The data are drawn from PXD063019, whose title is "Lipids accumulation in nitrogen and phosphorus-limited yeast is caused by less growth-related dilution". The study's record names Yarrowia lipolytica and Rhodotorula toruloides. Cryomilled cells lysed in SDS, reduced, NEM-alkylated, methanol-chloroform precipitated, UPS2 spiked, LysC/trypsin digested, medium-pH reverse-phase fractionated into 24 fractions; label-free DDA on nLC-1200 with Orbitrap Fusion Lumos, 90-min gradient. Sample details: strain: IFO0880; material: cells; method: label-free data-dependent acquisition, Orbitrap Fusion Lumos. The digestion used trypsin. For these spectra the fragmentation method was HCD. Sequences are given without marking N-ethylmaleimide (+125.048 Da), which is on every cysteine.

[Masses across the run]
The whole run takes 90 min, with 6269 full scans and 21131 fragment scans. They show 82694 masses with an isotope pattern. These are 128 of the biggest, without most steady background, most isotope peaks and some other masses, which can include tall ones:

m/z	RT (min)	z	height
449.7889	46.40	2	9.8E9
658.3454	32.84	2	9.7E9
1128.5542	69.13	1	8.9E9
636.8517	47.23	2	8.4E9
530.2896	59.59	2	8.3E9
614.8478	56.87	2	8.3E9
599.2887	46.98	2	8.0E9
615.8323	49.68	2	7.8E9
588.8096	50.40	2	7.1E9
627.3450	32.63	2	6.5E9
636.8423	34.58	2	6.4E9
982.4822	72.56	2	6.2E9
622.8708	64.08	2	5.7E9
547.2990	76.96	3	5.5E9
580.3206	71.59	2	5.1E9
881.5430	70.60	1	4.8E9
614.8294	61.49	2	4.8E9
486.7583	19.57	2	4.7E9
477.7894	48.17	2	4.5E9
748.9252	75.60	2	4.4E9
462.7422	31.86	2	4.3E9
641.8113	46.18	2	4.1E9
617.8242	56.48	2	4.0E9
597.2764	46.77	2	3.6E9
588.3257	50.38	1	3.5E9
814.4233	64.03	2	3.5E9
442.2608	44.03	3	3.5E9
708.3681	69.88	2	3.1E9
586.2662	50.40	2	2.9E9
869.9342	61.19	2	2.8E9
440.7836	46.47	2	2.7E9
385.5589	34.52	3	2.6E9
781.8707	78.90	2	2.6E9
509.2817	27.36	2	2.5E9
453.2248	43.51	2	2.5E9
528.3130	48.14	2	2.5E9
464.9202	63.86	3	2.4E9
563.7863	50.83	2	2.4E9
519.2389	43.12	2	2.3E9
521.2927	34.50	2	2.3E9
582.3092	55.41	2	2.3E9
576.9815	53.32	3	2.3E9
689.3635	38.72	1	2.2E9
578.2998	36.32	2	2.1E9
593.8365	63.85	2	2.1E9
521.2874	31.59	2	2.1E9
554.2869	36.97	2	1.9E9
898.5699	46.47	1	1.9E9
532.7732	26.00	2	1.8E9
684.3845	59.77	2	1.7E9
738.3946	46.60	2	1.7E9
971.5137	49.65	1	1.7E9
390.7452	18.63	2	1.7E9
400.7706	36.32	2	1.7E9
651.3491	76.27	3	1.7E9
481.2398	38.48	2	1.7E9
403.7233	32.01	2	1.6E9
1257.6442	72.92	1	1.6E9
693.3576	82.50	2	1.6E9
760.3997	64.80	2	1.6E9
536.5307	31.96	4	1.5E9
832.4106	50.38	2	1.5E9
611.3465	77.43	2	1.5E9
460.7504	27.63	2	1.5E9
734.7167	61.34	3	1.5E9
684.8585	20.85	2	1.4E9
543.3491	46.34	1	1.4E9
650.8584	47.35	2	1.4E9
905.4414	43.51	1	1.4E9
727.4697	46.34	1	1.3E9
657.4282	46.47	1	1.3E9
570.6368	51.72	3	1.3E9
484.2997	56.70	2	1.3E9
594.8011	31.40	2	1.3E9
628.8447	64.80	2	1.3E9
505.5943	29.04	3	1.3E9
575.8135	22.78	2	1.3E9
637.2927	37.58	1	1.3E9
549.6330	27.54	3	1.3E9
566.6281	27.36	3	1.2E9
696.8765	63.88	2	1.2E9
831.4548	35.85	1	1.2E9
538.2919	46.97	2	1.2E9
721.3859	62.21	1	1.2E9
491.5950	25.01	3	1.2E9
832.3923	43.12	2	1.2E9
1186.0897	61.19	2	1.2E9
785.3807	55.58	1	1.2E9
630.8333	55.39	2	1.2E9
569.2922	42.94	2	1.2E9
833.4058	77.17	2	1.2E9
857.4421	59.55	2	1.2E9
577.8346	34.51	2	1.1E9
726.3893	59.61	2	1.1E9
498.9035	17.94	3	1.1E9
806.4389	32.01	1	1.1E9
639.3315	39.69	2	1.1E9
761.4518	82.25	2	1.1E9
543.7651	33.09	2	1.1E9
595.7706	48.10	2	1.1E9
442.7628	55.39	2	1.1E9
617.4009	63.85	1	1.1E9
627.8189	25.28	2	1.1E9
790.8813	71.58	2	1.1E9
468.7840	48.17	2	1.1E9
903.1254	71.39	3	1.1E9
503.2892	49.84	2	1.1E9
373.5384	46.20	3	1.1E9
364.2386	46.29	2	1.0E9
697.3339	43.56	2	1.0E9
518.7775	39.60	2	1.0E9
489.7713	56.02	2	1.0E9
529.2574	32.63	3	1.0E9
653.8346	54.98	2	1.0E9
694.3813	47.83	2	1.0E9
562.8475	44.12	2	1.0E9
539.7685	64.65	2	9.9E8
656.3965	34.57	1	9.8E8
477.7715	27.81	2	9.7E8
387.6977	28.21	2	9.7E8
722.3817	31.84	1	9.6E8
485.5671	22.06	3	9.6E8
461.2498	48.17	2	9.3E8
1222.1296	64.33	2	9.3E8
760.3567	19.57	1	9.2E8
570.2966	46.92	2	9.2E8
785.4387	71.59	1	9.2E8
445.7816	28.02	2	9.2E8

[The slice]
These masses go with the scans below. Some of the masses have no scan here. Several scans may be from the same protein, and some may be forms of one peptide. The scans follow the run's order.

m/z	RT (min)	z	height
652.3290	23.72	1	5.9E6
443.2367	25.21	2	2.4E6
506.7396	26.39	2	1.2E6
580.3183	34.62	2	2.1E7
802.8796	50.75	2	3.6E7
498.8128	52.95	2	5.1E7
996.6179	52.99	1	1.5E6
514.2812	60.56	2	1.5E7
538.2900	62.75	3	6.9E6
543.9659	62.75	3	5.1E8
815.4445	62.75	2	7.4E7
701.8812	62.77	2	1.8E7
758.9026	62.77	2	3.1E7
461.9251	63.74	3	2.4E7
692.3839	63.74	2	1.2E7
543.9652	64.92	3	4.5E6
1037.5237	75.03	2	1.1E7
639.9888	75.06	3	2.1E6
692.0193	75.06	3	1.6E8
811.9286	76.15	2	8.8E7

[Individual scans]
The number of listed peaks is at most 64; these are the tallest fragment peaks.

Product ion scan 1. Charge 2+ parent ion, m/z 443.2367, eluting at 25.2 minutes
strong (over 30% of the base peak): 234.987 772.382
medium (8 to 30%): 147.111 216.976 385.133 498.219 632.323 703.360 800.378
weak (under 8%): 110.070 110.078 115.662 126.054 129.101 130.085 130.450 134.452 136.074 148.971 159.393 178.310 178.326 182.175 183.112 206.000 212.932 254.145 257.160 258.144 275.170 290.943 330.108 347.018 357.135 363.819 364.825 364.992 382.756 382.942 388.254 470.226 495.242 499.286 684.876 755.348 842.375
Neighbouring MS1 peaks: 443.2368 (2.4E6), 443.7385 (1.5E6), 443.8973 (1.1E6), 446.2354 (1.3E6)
Annotation: 147.111 [y1], 275.170 [y2], 388.254 [y3], 632.323 [y5], 703.360 [y6], 772.382 [y7], 183.112 [b2], 498.219 [b5], 129.101 [y1-H2O], 130.085 [y1-NH3], 257.160 [y2-H2O], 258.144 [y2-NH3], 499.286 [y4-H2O], 755.348 [y7-NH3], 470.226 [a5], 385.133 [internal S[Dehydrated]ADE]
Candidate: IS[Dehydrated]ADELQK
Confidence in the match: highly likely, 90%
Protein: 5-methyltetrahydropteroyltriglutamate--homocysteine S-methyltransferase (AAT19DRAFT_9825, A0A2T0A131)

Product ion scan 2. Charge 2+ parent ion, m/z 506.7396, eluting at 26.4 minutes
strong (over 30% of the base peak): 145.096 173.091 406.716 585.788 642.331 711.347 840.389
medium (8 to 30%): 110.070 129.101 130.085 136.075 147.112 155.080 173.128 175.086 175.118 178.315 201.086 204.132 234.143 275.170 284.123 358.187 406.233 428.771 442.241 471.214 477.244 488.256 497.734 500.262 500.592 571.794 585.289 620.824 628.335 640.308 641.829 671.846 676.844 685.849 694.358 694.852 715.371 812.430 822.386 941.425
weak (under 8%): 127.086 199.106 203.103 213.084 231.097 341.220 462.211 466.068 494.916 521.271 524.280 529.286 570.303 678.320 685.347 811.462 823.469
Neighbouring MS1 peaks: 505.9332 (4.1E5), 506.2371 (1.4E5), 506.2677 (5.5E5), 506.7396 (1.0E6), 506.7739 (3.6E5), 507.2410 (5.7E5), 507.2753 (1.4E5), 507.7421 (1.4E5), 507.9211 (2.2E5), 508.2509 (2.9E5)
Annotation: 147.112 [y1], 204.132 [y2], 275.170 [y3], 477.244 [y4], 640.308 [y5], 711.347 [y6], 840.389 [y7], 941.425 [y8], 471.214 [y8^2], 173.091 [b2], 129.101 [y1-H2O], 130.085 [y1-NH3], 822.386 [y7-H2O], 462.211 [y8-H2O^2], 155.080 [b2-H2O], 284.123 [b3-H2O], 145.096 [a2], 497.734 [precursor-H2O^2], 136.075 [immonium Y]
Candidate: ATEAYW[Oxidation]AGK
Confidence in the match: highly likely, 90%
Protein: 5-methyltetrahydropteroyltriglutamate--homocysteine S-methyltransferase (AAT19DRAFT_9825, A0A2T0A131)

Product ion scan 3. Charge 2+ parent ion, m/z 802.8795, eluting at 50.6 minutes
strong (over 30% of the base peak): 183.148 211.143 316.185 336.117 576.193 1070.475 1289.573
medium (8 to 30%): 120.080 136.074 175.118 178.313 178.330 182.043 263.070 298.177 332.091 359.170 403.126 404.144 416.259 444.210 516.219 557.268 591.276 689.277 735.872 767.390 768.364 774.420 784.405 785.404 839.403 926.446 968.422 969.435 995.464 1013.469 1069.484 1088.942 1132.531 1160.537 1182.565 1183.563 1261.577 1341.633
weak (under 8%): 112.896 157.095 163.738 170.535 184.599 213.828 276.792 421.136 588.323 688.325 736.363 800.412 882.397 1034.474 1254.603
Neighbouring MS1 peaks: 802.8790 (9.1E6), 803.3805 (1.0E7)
Annotation: 316.185 [y3], 157.095 [b2], 557.268 [b5], 768.364 [b7], 839.403 [b8], 926.446 [b9], 1013.469 [b10], 1160.537 [b11], 1289.573 [b12], 298.177 [y3-H2O], 995.464 [b10-H2O], 1132.531 [a11], 1261.577 [a12], 120.080 [immonium F]
Candidate: VGRDEPNASSFEPLS
Confidence in the match: almost certain, 99%
Protein: 5-methyltetrahydropteroyltriglutamate--homocysteine S-methyltransferase (AAT19DRAFT_9825, A0A2T0A131)

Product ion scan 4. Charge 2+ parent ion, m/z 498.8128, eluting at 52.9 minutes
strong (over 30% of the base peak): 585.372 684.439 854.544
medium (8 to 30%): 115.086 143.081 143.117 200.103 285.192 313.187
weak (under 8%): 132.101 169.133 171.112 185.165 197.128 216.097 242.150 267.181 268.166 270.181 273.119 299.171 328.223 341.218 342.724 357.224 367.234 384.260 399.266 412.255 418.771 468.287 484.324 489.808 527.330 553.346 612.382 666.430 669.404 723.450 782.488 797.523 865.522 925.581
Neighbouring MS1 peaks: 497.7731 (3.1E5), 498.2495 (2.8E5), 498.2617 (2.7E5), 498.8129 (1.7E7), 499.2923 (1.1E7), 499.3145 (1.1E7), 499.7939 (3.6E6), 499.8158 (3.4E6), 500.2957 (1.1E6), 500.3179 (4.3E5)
Annotation: 132.101 [y1], 328.223 [y3], 484.324 [y4], 585.372 [y5], 684.439 [y6], 342.724 [y6^2], 797.523 [y7], 399.266 [y7^2], 854.544 [y8], 925.581 [y9], 143.081 [b2], 200.103 [b3], 313.187 [b4], 412.255 [b5], 669.404 [b7], 865.522 [b9], 666.430 [y6-H2O], 418.771 [y8-H2O^2], 115.086 [a2], 285.192 [a4], 384.260 [a5], 489.808 [precursor-H2O^2], 143.117 [internal GI-CO], 169.133 [internal PV-CO], 171.112 [internal GI], 197.128 [internal PV], 242.150 [internal AGI], 270.181 [internal GIV], 341.218 [internal AGIV], 357.224 [internal VTR]
Candidate: AAGIVTRPVL
Confidence in the match: almost certain, 99%
Protein: 5-methyltetrahydropteroyltriglutamate--homocysteine S-methyltransferase (AAT19DRAFT_9825, A0A2T0A131)

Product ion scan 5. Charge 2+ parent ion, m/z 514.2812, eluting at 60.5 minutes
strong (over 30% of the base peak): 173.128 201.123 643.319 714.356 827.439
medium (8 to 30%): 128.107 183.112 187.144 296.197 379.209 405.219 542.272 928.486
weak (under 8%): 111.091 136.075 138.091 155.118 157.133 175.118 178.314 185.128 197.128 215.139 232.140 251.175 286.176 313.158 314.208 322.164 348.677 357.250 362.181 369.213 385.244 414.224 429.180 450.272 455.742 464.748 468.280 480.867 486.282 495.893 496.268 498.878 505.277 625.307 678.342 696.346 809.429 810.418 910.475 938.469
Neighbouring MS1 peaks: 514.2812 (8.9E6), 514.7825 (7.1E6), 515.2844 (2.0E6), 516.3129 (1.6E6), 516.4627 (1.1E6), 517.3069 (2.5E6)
Annotation: 175.118 [y1], 232.140 [y2], 379.209 [y3], 542.272 [y4], 643.319 [y5], 322.164 [y5^2], 714.356 [y6], 827.439 [y7], 414.224 [y7^2], 928.486 [y8], 464.748 [y8^2], 201.123 [b2], 314.208 [b3], 385.244 [b4], 362.181 [y3-NH3], 625.307 [y5-H2O], 313.158 [y5-H2O^2], 696.346 [y6-H2O], 348.677 [y6-H2O^2], 809.429 [y7-H2O], 810.418 [y7-NH3], 405.219 [y7-H2O^2], 910.475 [y8-H2O], 455.742 [y8-H2O^2], 183.112 [b2-H2O], 296.197 [b3-H2O], 468.280 [b5-H2O], 173.128 [a2], 357.250 [a4], 505.277 [precursor-H2O^2], 157.133 [internal LA-CO], 185.128 [internal LA], 187.144 [internal TL-CO], 197.128 [internal TL-H2O], 215.139 [internal TL], 286.176 [internal TLA], 136.075 [immonium Y]
Candidate: VTLATYFGR
Confidence in the match: almost certain, 99%
Protein: 5-methyltetrahydropteroyltriglutamate--homocysteine S-methyltransferase (AAT19DRAFT_9825, A0A2T0A131)

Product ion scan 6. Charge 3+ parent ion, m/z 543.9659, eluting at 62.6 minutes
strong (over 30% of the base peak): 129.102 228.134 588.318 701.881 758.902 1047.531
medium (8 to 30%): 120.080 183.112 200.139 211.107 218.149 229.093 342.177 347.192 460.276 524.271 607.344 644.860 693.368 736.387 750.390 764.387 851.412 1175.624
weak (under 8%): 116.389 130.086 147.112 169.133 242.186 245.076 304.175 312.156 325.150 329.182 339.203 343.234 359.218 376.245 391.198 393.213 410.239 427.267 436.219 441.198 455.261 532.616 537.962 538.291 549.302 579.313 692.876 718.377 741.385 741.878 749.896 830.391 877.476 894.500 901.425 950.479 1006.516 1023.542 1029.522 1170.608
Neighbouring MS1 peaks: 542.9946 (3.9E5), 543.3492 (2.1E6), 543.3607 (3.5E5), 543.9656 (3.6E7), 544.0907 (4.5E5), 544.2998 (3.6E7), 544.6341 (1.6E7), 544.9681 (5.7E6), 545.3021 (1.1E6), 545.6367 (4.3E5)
Annotation: 147.112 [y1], 218.149 [y2], 347.192 [y3], 460.276 [y4], 607.344 [y5], 304.175 [y5^2], 736.387 [y6], 851.412 [y7], 950.479 [y8], 1047.531 [y9], 524.271 [y9^2], 1175.624 [y10], 588.318 [y10^2], 644.860 [y11^2], 701.881 [y12^2], 758.902 [y13^2], 228.134 [b2], 342.177 [b3], 455.261 [b4], 894.500 [b8], 1023.542 [b9], 1170.608 [b10], 129.102 [y1-H2O], 130.086 [y1-NH3], 329.182 [y3-H2O], 718.377 [y6-H2O], 1029.522 [y9-H2O], 579.313 [y10-H2O^2], 692.876 [y12-H2O^2], 693.368 [y12-NH3^2], 749.896 [y13-H2O^2], 750.390 [y13-NH3^2], 211.107 [b2-NH3], 325.150 [b3-NH3], 877.476 [b8-NH3], 1006.516 [b9-NH3], 200.139 [a2], 427.267 [a4], 537.962 [precursor-H2O^3], 538.291 [precursor-NH3^3], 229.093 [internal NN], 242.186 [internal LK], 245.076 [internal DE], 312.156 [internal PVD], 441.198 [internal PVDE], 120.080 [immonium F]
Candidate: LNNLKPVDEFLEAK
Confidence in the match: almost certain, 99%
Protein: 5-methyltetrahydropteroyltriglutamate--homocysteine S-methyltransferase (AAT19DRAFT_9825, A0A2T0A131)

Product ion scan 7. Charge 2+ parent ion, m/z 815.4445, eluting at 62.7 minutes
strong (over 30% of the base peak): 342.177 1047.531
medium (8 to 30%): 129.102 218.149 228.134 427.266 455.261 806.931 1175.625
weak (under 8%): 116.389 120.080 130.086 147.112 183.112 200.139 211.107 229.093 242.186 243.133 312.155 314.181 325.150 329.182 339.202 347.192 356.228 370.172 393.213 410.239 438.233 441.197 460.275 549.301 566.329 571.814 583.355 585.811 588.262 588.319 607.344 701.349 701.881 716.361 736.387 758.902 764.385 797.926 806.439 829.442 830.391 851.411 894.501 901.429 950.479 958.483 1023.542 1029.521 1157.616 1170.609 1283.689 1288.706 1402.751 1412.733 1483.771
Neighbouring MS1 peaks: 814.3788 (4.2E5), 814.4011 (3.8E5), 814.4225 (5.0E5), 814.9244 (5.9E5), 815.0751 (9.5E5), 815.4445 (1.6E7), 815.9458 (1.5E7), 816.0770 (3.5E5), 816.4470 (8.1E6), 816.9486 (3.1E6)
Same neutral mass as scan 6, at another charge and at about the same time. The peaks in common include that scan's y6, y7, y8, y9, y10, y10^2, y12^2 and y13^2.
Annotation: 147.112 [y1], 218.149 [y2], 347.192 [y3], 460.275 [y4], 607.344 [y5], 736.387 [y6], 851.411 [y7], 950.479 [y8], 1047.531 [y9], 1175.625 [y10], 588.319 [y10^2], 1288.706 [y11], 1402.751 [y12], 701.881 [y12^2], 758.902 [y13^2], 228.134 [b2], 342.177 [b3], 455.261 [b4], 583.355 [b5], 894.501 [b8], 1023.542 [b9], 1170.609 [b10], 585.811 [b10^2], 1283.689 [b11], 1412.733 [b12], 1483.771 [b13], 129.102 [y1-H2O], 130.086 [y1-NH3], 329.182 [y3-H2O], 1029.521 [y9-H2O], 1157.616 [y10-H2O], 211.107 [b2-NH3], 325.150 [b3-NH3], 438.233 [b4-NH3], 566.329 [b5-NH3], 200.139 [a2], 314.181 [a3], 427.266 [a4], 806.439 [precursor-H2O^2], 806.931 [precursor-NH3^2], 229.093 [internal NN], 242.186 [internal LK], 243.133 [internal LE], 312.155 [internal PVD], 356.228 [internal NLK], 441.197 [internal PVDE], 588.262 [internal PVDEF], 701.349 [internal PVDEFL], 120.080 [immonium F]
Candidate: LNNLKPVDEFLEAK
Confidence in the match: almost certain, 99%
Protein: 5-methyltetrahydropteroyltriglutamate--homocysteine S-methyltransferase (AAT19DRAFT_9825, A0A2T0A131)

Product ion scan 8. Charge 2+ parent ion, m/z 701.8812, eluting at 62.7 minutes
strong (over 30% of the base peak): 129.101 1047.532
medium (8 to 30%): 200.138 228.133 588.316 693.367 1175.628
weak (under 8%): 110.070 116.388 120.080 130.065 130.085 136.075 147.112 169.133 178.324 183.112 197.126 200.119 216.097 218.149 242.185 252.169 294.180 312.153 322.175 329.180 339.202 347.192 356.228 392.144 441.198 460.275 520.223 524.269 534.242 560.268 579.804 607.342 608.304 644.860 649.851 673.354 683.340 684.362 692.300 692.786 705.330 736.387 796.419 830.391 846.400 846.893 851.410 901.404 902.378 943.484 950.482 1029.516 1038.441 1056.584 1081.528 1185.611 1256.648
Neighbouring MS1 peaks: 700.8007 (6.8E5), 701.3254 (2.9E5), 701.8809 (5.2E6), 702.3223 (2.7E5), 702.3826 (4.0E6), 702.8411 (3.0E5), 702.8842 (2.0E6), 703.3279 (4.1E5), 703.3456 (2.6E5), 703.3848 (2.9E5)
Against scan 7, the neutral mass is about 227.13 Da lighter. The two peak together, so the shorter may have broken off the longer in the ion source. Shared peaks include scan 7's y4, y5, y6, y7, y8, y9, y10 and y10^2. Shifted by that mass: scan 7's b4 to 228.133 (b2 here), b5 to 356.228 (b3 here), b9 to 796.419 (b7 here), b10 to 943.484 (b8 here), b12 to 1185.611 (b10 here).
Annotation: 147.112 [y1], 218.149 [y2], 347.192 [y3], 460.275 [y4], 607.342 [y5], 736.387 [y6], 851.410 [y7], 950.482 [y8], 1047.532 [y9], 524.269 [y9^2], 1175.628 [y10], 588.316 [y10^2], 644.860 [y11^2], 228.133 [b2], 356.228 [b3], 796.419 [b7], 943.484 [b8], 1185.611 [b10], 1256.648 [b11], 129.101 [y1-H2O], 130.085 [y1-NH3], 329.180 [y3-H2O], 1029.516 [y9-H2O], 579.804 [y10-NH3^2], 339.202 [b3-NH3], 200.138 [a2], 693.367 [precursor-NH3^2], 169.133 [internal PV-CO], 197.126 [internal PV], 242.185 [internal LK], 312.153 [internal PVD], 392.144 [internal DEF], 441.198 [internal PVDE], 120.080 [immonium F]
Candidate: NLKPVDEFLEAK
Confidence in the match: almost certain, 99%
Protein: 5-methyltetrahydropteroyltriglutamate--homocysteine S-methyltransferase (AAT19DRAFT_9825, A0A2T0A131)

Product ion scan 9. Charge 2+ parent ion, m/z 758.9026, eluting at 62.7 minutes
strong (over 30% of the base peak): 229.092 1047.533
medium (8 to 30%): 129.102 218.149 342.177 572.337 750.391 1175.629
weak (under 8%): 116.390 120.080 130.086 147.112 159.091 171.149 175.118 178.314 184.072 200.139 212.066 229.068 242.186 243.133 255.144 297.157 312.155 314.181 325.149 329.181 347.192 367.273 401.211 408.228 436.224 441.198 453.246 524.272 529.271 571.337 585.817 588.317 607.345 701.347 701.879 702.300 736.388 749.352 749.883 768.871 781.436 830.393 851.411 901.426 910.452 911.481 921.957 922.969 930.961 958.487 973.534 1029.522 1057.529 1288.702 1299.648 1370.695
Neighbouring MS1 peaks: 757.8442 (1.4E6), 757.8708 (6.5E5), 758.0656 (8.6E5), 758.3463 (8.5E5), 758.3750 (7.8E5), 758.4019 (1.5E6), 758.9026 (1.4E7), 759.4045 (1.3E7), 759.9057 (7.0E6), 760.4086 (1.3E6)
Against scan 7, this peptide measures about 113.08 Da lighter. The two peak together, so the shorter may have broken off the longer in the ion source. Recurring here: that scan's y5, y6, y7, y9, y10, y10^2, y11 and y12^2. Shifted by that mass, divided by the ion's charge: that scan's b3 to 229.092 (b2 here), b4 to 342.177 (b3 here), b9 to 910.452 (b8 here), b10 to 1057.529 (b9 here), b10^2 to 529.271 (b9^2 here).
Annotation: 147.112 [y1], 218.149 [y2], 347.192 [y3], 607.345 [y5], 736.388 [y6], 851.411 [y7], 1047.533 [y9], 524.272 [y9^2], 1175.629 [y10], 588.317 [y10^2], 1288.702 [y11], 701.879 [y12^2], 229.092 [b2], 342.177 [b3], 910.452 [b8], 1057.529 [b9], 529.271 [b9^2], 585.817 [b10^2], 1299.648 [b11], 1370.695 [b12], 129.102 [y1-H2O], 130.086 [y1-NH3], 200.139 [y2-H2O], 329.181 [y3-H2O], 1029.522 [y9-H2O], 212.066 [b2-NH3], 325.149 [b3-NH3], 453.246 [b4-NH3], 314.181 [a3], 750.391 [precursor-NH3^2], 242.186 [internal LK], 243.133 [internal LE], 312.155 [internal PVD], 441.198 [internal PVDE], 701.347 [internal PVDEFL], 120.080 [immonium F]
Candidate: NNLKPVDEFLEAK
Confidence in the match: almost certain, 99%
Protein: 5-methyltetrahydropteroyltriglutamate--homocysteine S-methyltransferase (AAT19DRAFT_9825, A0A2T0A131)

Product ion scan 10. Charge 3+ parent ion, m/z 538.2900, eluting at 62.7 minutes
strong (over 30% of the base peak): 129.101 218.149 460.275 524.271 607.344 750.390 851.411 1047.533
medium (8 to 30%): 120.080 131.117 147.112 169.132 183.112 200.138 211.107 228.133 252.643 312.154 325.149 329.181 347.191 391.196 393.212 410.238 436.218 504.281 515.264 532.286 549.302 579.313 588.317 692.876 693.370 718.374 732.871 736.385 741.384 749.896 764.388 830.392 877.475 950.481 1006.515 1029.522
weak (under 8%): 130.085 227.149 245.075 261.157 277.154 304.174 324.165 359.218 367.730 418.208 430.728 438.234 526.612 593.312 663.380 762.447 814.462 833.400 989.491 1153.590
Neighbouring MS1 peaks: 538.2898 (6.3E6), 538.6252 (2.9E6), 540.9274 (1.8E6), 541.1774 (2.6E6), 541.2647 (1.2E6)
Relative to scan 7, the neutral mass is about 17.03 Da lighter. The peaks in common include that scan's y3, y4, y5, y6, y7, y8, y9 and y10^2. Shifted by that mass: that scan's b3 to 325.149, b4 to 438.234, b8 to 877.475, b9 to 1006.515, b10 to 1153.590.
Annotation: 147.112 [y1], 218.149 [y2], 347.191 [y3], 460.275 [y4], 607.344 [y5], 304.174 [y5^2], 736.385 [y6], 851.411 [y7], 950.481 [y8], 1047.533 [y9], 524.271 [y9^2], 588.317 [y10^2], 693.370 [y12^2], 750.390 [y13^2], 228.133 [b2], 325.149 [b3], 438.234 [b4], 663.380 [b6], 762.447 [b7], 877.475 [b8], 1006.515 [b9], 1153.590 [b10], 129.101 [y1-H2O], 130.085 [y1-NH3], 329.181 [y3-H2O], 718.374 [y6-H2O], 833.400 [y7-H2O], 1029.522 [y9-H2O], 515.264 [y9-H2O^2], 579.313 [y10-H2O^2], 741.384 [y13-H2O^2], 211.107 [b2-NH3], 549.302 [b5-NH3], 430.728 [b8-NH3^2], 989.491 [b9-NH3], 200.138 [a2], 410.238 [a4], 532.286 [precursor-H2O^3], 245.075 [internal DE], 261.157 [internal FL], 312.154 [internal PVD], 120.080 [immonium F]
Candidate: LNN[Ammonia-loss]LKPVDEFLEAK
Confidence in the match: more likely than not, 75%
Protein: 5-methyltetrahydropteroyltriglutamate--homocysteine S-methyltransferase (AAT19DRAFT_9825, A0A2T0A131), if the peptide is right

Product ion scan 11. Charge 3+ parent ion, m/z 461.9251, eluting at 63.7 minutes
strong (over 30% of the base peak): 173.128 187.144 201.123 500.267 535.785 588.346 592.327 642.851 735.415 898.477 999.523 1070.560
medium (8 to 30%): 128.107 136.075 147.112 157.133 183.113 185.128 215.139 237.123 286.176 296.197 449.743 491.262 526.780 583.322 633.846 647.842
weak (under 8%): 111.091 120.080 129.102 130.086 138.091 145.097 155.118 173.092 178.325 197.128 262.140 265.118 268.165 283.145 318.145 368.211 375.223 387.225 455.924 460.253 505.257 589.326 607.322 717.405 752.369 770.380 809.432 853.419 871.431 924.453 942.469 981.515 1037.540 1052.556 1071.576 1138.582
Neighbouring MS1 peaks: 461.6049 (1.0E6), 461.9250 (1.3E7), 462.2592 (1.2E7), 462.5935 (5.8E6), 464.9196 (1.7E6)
Relative to scan 5, the neutral mass is about 356.21 Da heavier. Shared peaks include scan 5's b2. Shifted by that mass, divided by the ion's charge: that scan's y2 to 588.346 (y5 here), y3 to 735.415 (y6 here), y4 to 898.477 (y7 here), y5 to 999.523 (y8 here), y5^2 to 500.267 (y8^2 here).
Annotation: 147.112 [y1], 262.140 [y2], 375.223 [y3], 588.346 [y5], 735.415 [y6], 368.211 [y6^2], 898.477 [y7], 449.743 [y7^2], 999.523 [y8], 500.267 [y8^2], 1070.560 [y9], 535.785 [y9^2], 592.327 [y10^2], 642.851 [y11^2], 201.123 [b2], 129.102 [y1-H2O], 130.086 [y1-NH3], 717.405 [y6-H2O], 981.515 [y8-H2O], 491.262 [y8-H2O^2], 1052.556 [y9-H2O], 526.780 [y9-H2O^2], 583.322 [y10-H2O^2], 633.846 [y11-H2O^2], 183.113 [b2-H2O], 296.197 [b3-H2O], 173.128 [a2], 455.924 [precursor-H2O^3], 145.097 [internal AT-CO], 157.133 [internal LA-CO], 173.092 [internal AT], 185.128 [internal LA], 187.144 [internal TL-CO], 197.128 [internal TL-H2O], 215.139 [internal TL], 237.123 [internal TY-CO], 265.118 [internal TY], 268.165 [internal TLA-H2O], 286.176 [internal TLA], 387.225 [internal TLAT], 120.080 [immonium F], 136.075 [immonium Y]
Candidate: VTLATYFGRLDK
Confidence in the match: almost certain, 99%
Protein: 5-methyltetrahydropteroyltriglutamate--homocysteine S-methyltransferase (AAT19DRAFT_9825, A0A2T0A131)

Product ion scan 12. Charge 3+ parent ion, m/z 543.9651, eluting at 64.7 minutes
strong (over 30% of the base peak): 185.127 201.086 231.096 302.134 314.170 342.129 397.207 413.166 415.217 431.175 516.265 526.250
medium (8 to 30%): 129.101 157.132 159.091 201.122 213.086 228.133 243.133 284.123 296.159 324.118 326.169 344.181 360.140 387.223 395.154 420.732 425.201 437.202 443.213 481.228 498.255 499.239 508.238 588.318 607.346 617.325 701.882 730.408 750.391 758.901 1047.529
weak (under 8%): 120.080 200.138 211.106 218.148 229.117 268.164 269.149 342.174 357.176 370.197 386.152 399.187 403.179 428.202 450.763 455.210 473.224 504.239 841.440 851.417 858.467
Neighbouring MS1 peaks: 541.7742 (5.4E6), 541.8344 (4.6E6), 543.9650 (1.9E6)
Same neutral mass as scan 7, at another charge, but 2 min later. Recurring here: scan 7's b3, y2, y5, y7, y9, y10^2, y12^2 and y13^2.
Annotation: 218.148 [y2], 607.346 [y5], 851.417 [y7], 1047.529 [y9], 588.318 [y10^2], 701.882 [y12^2], 758.901 [y13^2], 228.133 [b2], 342.174 [b3], 129.101 [y1-H2O], 201.122 [y2-NH3], 750.391 [y13-NH3^2], 211.106 [b2-NH3], 200.138 [a2], 120.080 [immonium F]
Candidate: LNNLKPVDEFLEAK
Confidence in the match: highly likely, 90%
Protein: 5-methyltetrahydropteroyltriglutamate--homocysteine S-methyltransferase (AAT19DRAFT_9825, A0A2T0A131)

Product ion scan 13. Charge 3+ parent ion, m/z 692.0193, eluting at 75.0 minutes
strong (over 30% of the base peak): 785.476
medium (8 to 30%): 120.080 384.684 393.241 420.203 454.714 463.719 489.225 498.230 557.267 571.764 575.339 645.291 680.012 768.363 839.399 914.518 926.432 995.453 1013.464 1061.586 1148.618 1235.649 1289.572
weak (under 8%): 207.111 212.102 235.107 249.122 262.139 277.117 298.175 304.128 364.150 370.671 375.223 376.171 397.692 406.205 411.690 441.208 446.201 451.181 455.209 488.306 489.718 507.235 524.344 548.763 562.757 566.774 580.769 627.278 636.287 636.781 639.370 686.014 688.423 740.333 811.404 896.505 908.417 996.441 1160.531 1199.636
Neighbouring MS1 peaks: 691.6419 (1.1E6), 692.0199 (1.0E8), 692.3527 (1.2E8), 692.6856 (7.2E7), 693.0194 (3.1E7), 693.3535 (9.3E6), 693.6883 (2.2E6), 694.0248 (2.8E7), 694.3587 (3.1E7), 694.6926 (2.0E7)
Relative to scan 3, this peptide measures about 469.29 Da heavier. Shared peaks include scan 3's b5, b7, b8, b9, b10, b11 and b12. Shifted by that mass: scan 3's y3 to 785.476 (y7 here).
Annotation: 262.139 [y2], 375.223 [y3], 488.306 [y4], 575.339 [y5], 688.423 [y6], 785.476 [y7], 393.241 [y7^2], 914.518 [y8], 1061.586 [y9], 1148.618 [y10], 1235.649 [y11], 557.267 [b5], 768.363 [b7], 384.684 [b7^2], 839.399 [b8], 420.203 [b8^2], 926.432 [b9], 463.719 [b9^2], 1013.464 [b10], 507.235 [b10^2], 1160.531 [b11], 580.769 [b11^2], 1289.572 [b12], 645.291 [b12^2], 896.505 [y8-H2O], 376.171 [b7-NH3^2], 411.690 [b8-NH3^2], 908.417 [b9-H2O], 454.714 [b9-H2O^2], 455.209 [b9-NH3^2], 995.453 [b10-H2O], 996.441 [b10-NH3], 498.230 [b10-H2O^2], 571.764 [b11-H2O^2], 636.287 [b12-H2O^2], 636.781 [b12-NH3^2], 811.404 [a8], 686.014 [precursor-H2O^3], 207.111 [internal SF-CO], 212.102 [internal PN], 235.107 [internal SF], 249.122 [internal FE-CO], 277.117 [internal FE], 298.175 [internal PLS], 364.150 [internal SFE], 451.181 [internal SSFE], 524.344 [internal PLSLL], 639.370 [internal PLSLLD], 120.080 [immonium F]
Candidate: VGRDEPNASSFEPLSLLDK
Confidence in the match: almost certain, 99%
Protein: 5-methyltetrahydropteroyltriglutamate--homocysteine S-methyltransferase (AAT19DRAFT_9825, A0A2T0A131)

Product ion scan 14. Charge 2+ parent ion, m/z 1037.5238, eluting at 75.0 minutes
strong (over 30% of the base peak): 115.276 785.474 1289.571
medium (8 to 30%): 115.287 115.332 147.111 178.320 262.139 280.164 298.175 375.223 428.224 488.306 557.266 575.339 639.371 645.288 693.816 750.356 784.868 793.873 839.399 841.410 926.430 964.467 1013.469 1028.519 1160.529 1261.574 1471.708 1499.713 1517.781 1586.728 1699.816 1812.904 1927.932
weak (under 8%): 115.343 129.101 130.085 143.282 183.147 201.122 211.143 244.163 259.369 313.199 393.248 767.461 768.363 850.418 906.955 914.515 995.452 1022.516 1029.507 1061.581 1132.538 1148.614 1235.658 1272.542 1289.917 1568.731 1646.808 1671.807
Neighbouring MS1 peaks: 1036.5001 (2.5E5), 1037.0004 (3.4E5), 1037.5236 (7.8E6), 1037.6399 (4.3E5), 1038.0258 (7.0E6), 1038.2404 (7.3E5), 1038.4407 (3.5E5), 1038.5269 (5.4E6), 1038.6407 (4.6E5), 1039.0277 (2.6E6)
Same neutral mass as scan 13, in a different charge state and at about the same time. Recurring here: that scan's y3, y4, y5, y7, y8, y9, y10 and y11.
Annotation: 147.111 [y1], 262.139 [y2], 375.223 [y3], 488.306 [y4], 575.339 [y5], 785.474 [y7], 914.515 [y8], 1061.581 [y9], 1148.614 [y10], 1235.658 [y11], 1517.781 [y14], 1646.808 [y15], 313.199 [b3], 428.224 [b4], 557.266 [b5], 768.363 [b7], 839.399 [b8], 926.430 [b9], 1013.469 [b10], 1160.529 [b11], 1289.571 [b12], 645.288 [b12^2], 693.816 [b13^2], 1499.713 [b14], 750.356 [b14^2], 1586.728 [b15], 793.873 [b15^2], 1699.816 [b16], 850.418 [b16^2], 1812.904 [b17], 906.955 [b17^2], 1927.932 [b18], 964.467 [b18^2], 130.085 [y1-NH3], 767.461 [y7-H2O], 995.452 [b10-H2O], 1272.542 [b12-NH3], 1568.731 [b15-H2O], 784.868 [b15-H2O^2], 841.410 [b16-H2O^2], 129.101 [a2], 1132.538 [a11], 1261.574 [a12], 1471.708 [a14], 1028.519 [precursor-H2O^2], 183.147 [internal PL-CO], 201.122 [internal LS], 211.143 [internal PL], 280.164 [internal PLS-H2O], 298.175 [internal PLS], 639.371 [internal PLSLLD]
Candidate: VGRDEPNASSFEPLSLLDK
Confidence in the match: almost certain, 99%
Protein: 5-methyltetrahydropteroyltriglutamate--homocysteine S-methyltransferase (AAT19DRAFT_9825, A0A2T0A131)

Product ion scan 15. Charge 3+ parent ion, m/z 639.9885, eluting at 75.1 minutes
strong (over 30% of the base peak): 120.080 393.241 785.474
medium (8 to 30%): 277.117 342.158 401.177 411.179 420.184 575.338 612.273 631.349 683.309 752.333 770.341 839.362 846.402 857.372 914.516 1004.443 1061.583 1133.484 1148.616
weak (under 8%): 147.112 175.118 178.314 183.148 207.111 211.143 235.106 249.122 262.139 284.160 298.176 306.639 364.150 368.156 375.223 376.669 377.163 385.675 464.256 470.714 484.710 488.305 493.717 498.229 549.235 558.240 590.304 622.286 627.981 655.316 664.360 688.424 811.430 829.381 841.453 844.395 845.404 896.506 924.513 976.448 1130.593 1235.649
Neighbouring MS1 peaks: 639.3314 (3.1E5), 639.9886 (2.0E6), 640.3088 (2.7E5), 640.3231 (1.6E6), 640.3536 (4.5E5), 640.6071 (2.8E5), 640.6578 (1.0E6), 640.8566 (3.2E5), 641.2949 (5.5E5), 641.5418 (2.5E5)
Against scan 14, this peptide measures about 156.09 Da lighter. The two peak together, so the shorter may have broken off the longer in the ion source. Shared peaks include that scan's y3, y4, y5, y7, y8, y9, y10 and y11. Moved by the same mass: scan 14's b5 to 401.177 (b3 here), b7 to 612.273 (b5 here), b8 to 683.309 (b6 here), b9 to 770.341 (b7 here), b10 to 857.372 (b8 here).
Annotation: 147.112 [y1], 262.139 [y2], 375.223 [y3], 488.305 [y4], 575.338 [y5], 688.424 [y6], 785.474 [y7], 393.241 [y7^2], 914.516 [y8], 1061.583 [y9], 1148.616 [y10], 1235.649 [y11], 401.177 [b3], 498.229 [b4], 612.273 [b5], 306.639 [b5^2], 683.309 [b6], 342.158 [b6^2], 770.341 [b7], 385.675 [b7^2], 857.372 [b8], 1004.443 [b9], 1133.484 [b10], 896.506 [y8-H2O], 752.333 [b7-H2O], 376.669 [b7-H2O^2], 377.163 [b7-NH3^2], 839.362 [b8-H2O], 420.184 [b8-H2O^2], 493.717 [b9-H2O^2], 558.240 [b10-H2O^2], 655.316 [a6], 829.381 [a8], 976.448 [a9], 183.148 [internal PL-CO], 207.111 [internal SF-CO], 211.143 [internal PL], 235.106 [internal SF], 249.122 [internal FE-CO], 277.117 [internal FE], 298.176 [internal PLS], 364.150 [internal SFE], 120.080 [immonium F]
Candidate: RDEPNASSFEPLSLLDK
Confidence in the match: almost certain, 99%
Protein: 5-methyltetrahydropteroyltriglutamate--homocysteine S-methyltransferase (AAT19DRAFT_9825, A0A2T0A131)

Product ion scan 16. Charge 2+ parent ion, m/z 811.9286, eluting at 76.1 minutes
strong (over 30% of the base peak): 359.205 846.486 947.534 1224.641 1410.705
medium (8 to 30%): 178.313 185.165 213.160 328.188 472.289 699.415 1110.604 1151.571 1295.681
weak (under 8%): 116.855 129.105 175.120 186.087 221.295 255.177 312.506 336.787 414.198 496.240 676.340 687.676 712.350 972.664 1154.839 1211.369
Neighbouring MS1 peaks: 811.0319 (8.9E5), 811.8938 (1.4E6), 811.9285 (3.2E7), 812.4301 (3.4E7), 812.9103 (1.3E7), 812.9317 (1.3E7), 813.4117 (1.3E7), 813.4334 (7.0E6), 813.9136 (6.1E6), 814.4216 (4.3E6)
Annotation: 175.120 [y1], 359.205 [y3], 472.289 [y4], 699.415 [y6], 846.486 [y7], 947.534 [y8], 1110.604 [y9], 1224.641 [y10], 1295.681 [y11], 1410.705 [y12], 213.160 [b2], 328.188 [b3], 676.340 [b6], 1151.571 [b10], 496.240 [b5-NH3], 185.165 [a2], 186.087 [internal AN], 414.198 [internal LDAN]
Candidate: VLDANYTFNIIPSR
Confidence in the match: almost certain, 99%
Protein: 5-methyltetrahydropteroyltriglutamate--homocysteine S-methyltransferase (AAT19DRAFT_9825, A0A2T0A131)

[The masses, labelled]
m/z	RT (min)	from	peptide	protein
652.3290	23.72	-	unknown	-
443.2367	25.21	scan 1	IS[Dehydrated]ADELQK	5-methyltetrahydropteroyltriglutamate--homocysteine S-methyltransferase (A0A2T0A131)
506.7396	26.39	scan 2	ATEAYW[Oxidation]AGK	5-methyltetrahydropteroyltriglutamate--homocysteine S-methyltransferase (A0A2T0A131)
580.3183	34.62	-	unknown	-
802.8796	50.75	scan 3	VGRDEPNASSFEPLS	5-methyltetrahydropteroyltriglutamate--homocysteine S-methyltransferase (A0A2T0A131)
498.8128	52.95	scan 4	AAGIVTRPVL	5-methyltetrahydropteroyltriglutamate--homocysteine S-methyltransferase (A0A2T0A131)
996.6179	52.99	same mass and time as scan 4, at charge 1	AAGIVTRPVL	5-methyltetrahydropteroyltriglutamate--homocysteine S-methyltransferase (A0A2T0A131)
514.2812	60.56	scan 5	VTLATYFGR	5-methyltetrahydropteroyltriglutamate--homocysteine S-methyltransferase (A0A2T0A131)
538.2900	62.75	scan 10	LNN[Ammonia-loss]LKPVDEFLEAK (uncertain)	5-methyltetrahydropteroyltriglutamate--homocysteine S-methyltransferase (A0A2T0A131), if the peptide is right
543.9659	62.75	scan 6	LNNLKPVDEFLEAK	5-methyltetrahydropteroyltriglutamate--homocysteine S-methyltransferase (A0A2T0A131)
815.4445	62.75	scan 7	LNNLKPVDEFLEAK	5-methyltetrahydropteroyltriglutamate--homocysteine S-methyltransferase (A0A2T0A131)
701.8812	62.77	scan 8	NLKPVDEFLEAK	5-methyltetrahydropteroyltriglutamate--homocysteine S-methyltransferase (A0A2T0A131)
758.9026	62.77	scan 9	NNLKPVDEFLEAK	5-methyltetrahydropteroyltriglutamate--homocysteine S-methyltransferase (A0A2T0A131)
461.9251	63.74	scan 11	VTLATYFGRLDK	5-methyltetrahydropteroyltriglutamate--homocysteine S-methyltransferase (A0A2T0A131)
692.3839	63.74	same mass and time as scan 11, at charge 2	VTLATYFGRLDK	5-methyltetrahydropteroyltriglutamate--homocysteine S-methyltransferase (A0A2T0A131)
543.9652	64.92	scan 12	LNNLKPVDEFLEAK	5-methyltetrahydropteroyltriglutamate--homocysteine S-methyltransferase (A0A2T0A131)
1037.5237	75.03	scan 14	VGRDEPNASSFEPLSLLDK	5-methyltetrahydropteroyltriglutamate--homocysteine S-methyltransferase (A0A2T0A131)
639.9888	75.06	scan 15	RDEPNASSFEPLSLLDK	5-methyltetrahydropteroyltriglutamate--homocysteine S-methyltransferase (A0A2T0A131)
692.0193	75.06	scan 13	VGRDEPNASSFEPLSLLDK	5-methyltetrahydropteroyltriglutamate--homocysteine S-methyltransferase (A0A2T0A131)
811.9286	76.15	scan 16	VLDANYTFNIIPSR	5-methyltetrahydropteroyltriglutamate--homocysteine S-methyltransferase (A0A2T0A131)

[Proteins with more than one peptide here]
- Scans 1, 2, 3, 4, 5, 6, 7, 8, 9, 11, 12, 13, 14, 15 and 16: 12 peptides of 5-methyltetrahydropteroyltriglutamate--homocysteine S-methyltransferase (AAT19DRAFT_9825, A0A2T0A131). These scans cover residues 21-37, 69-82, 136-159, 171-189 and 244-255 of its 767 residues. Scan 10 may belong here too.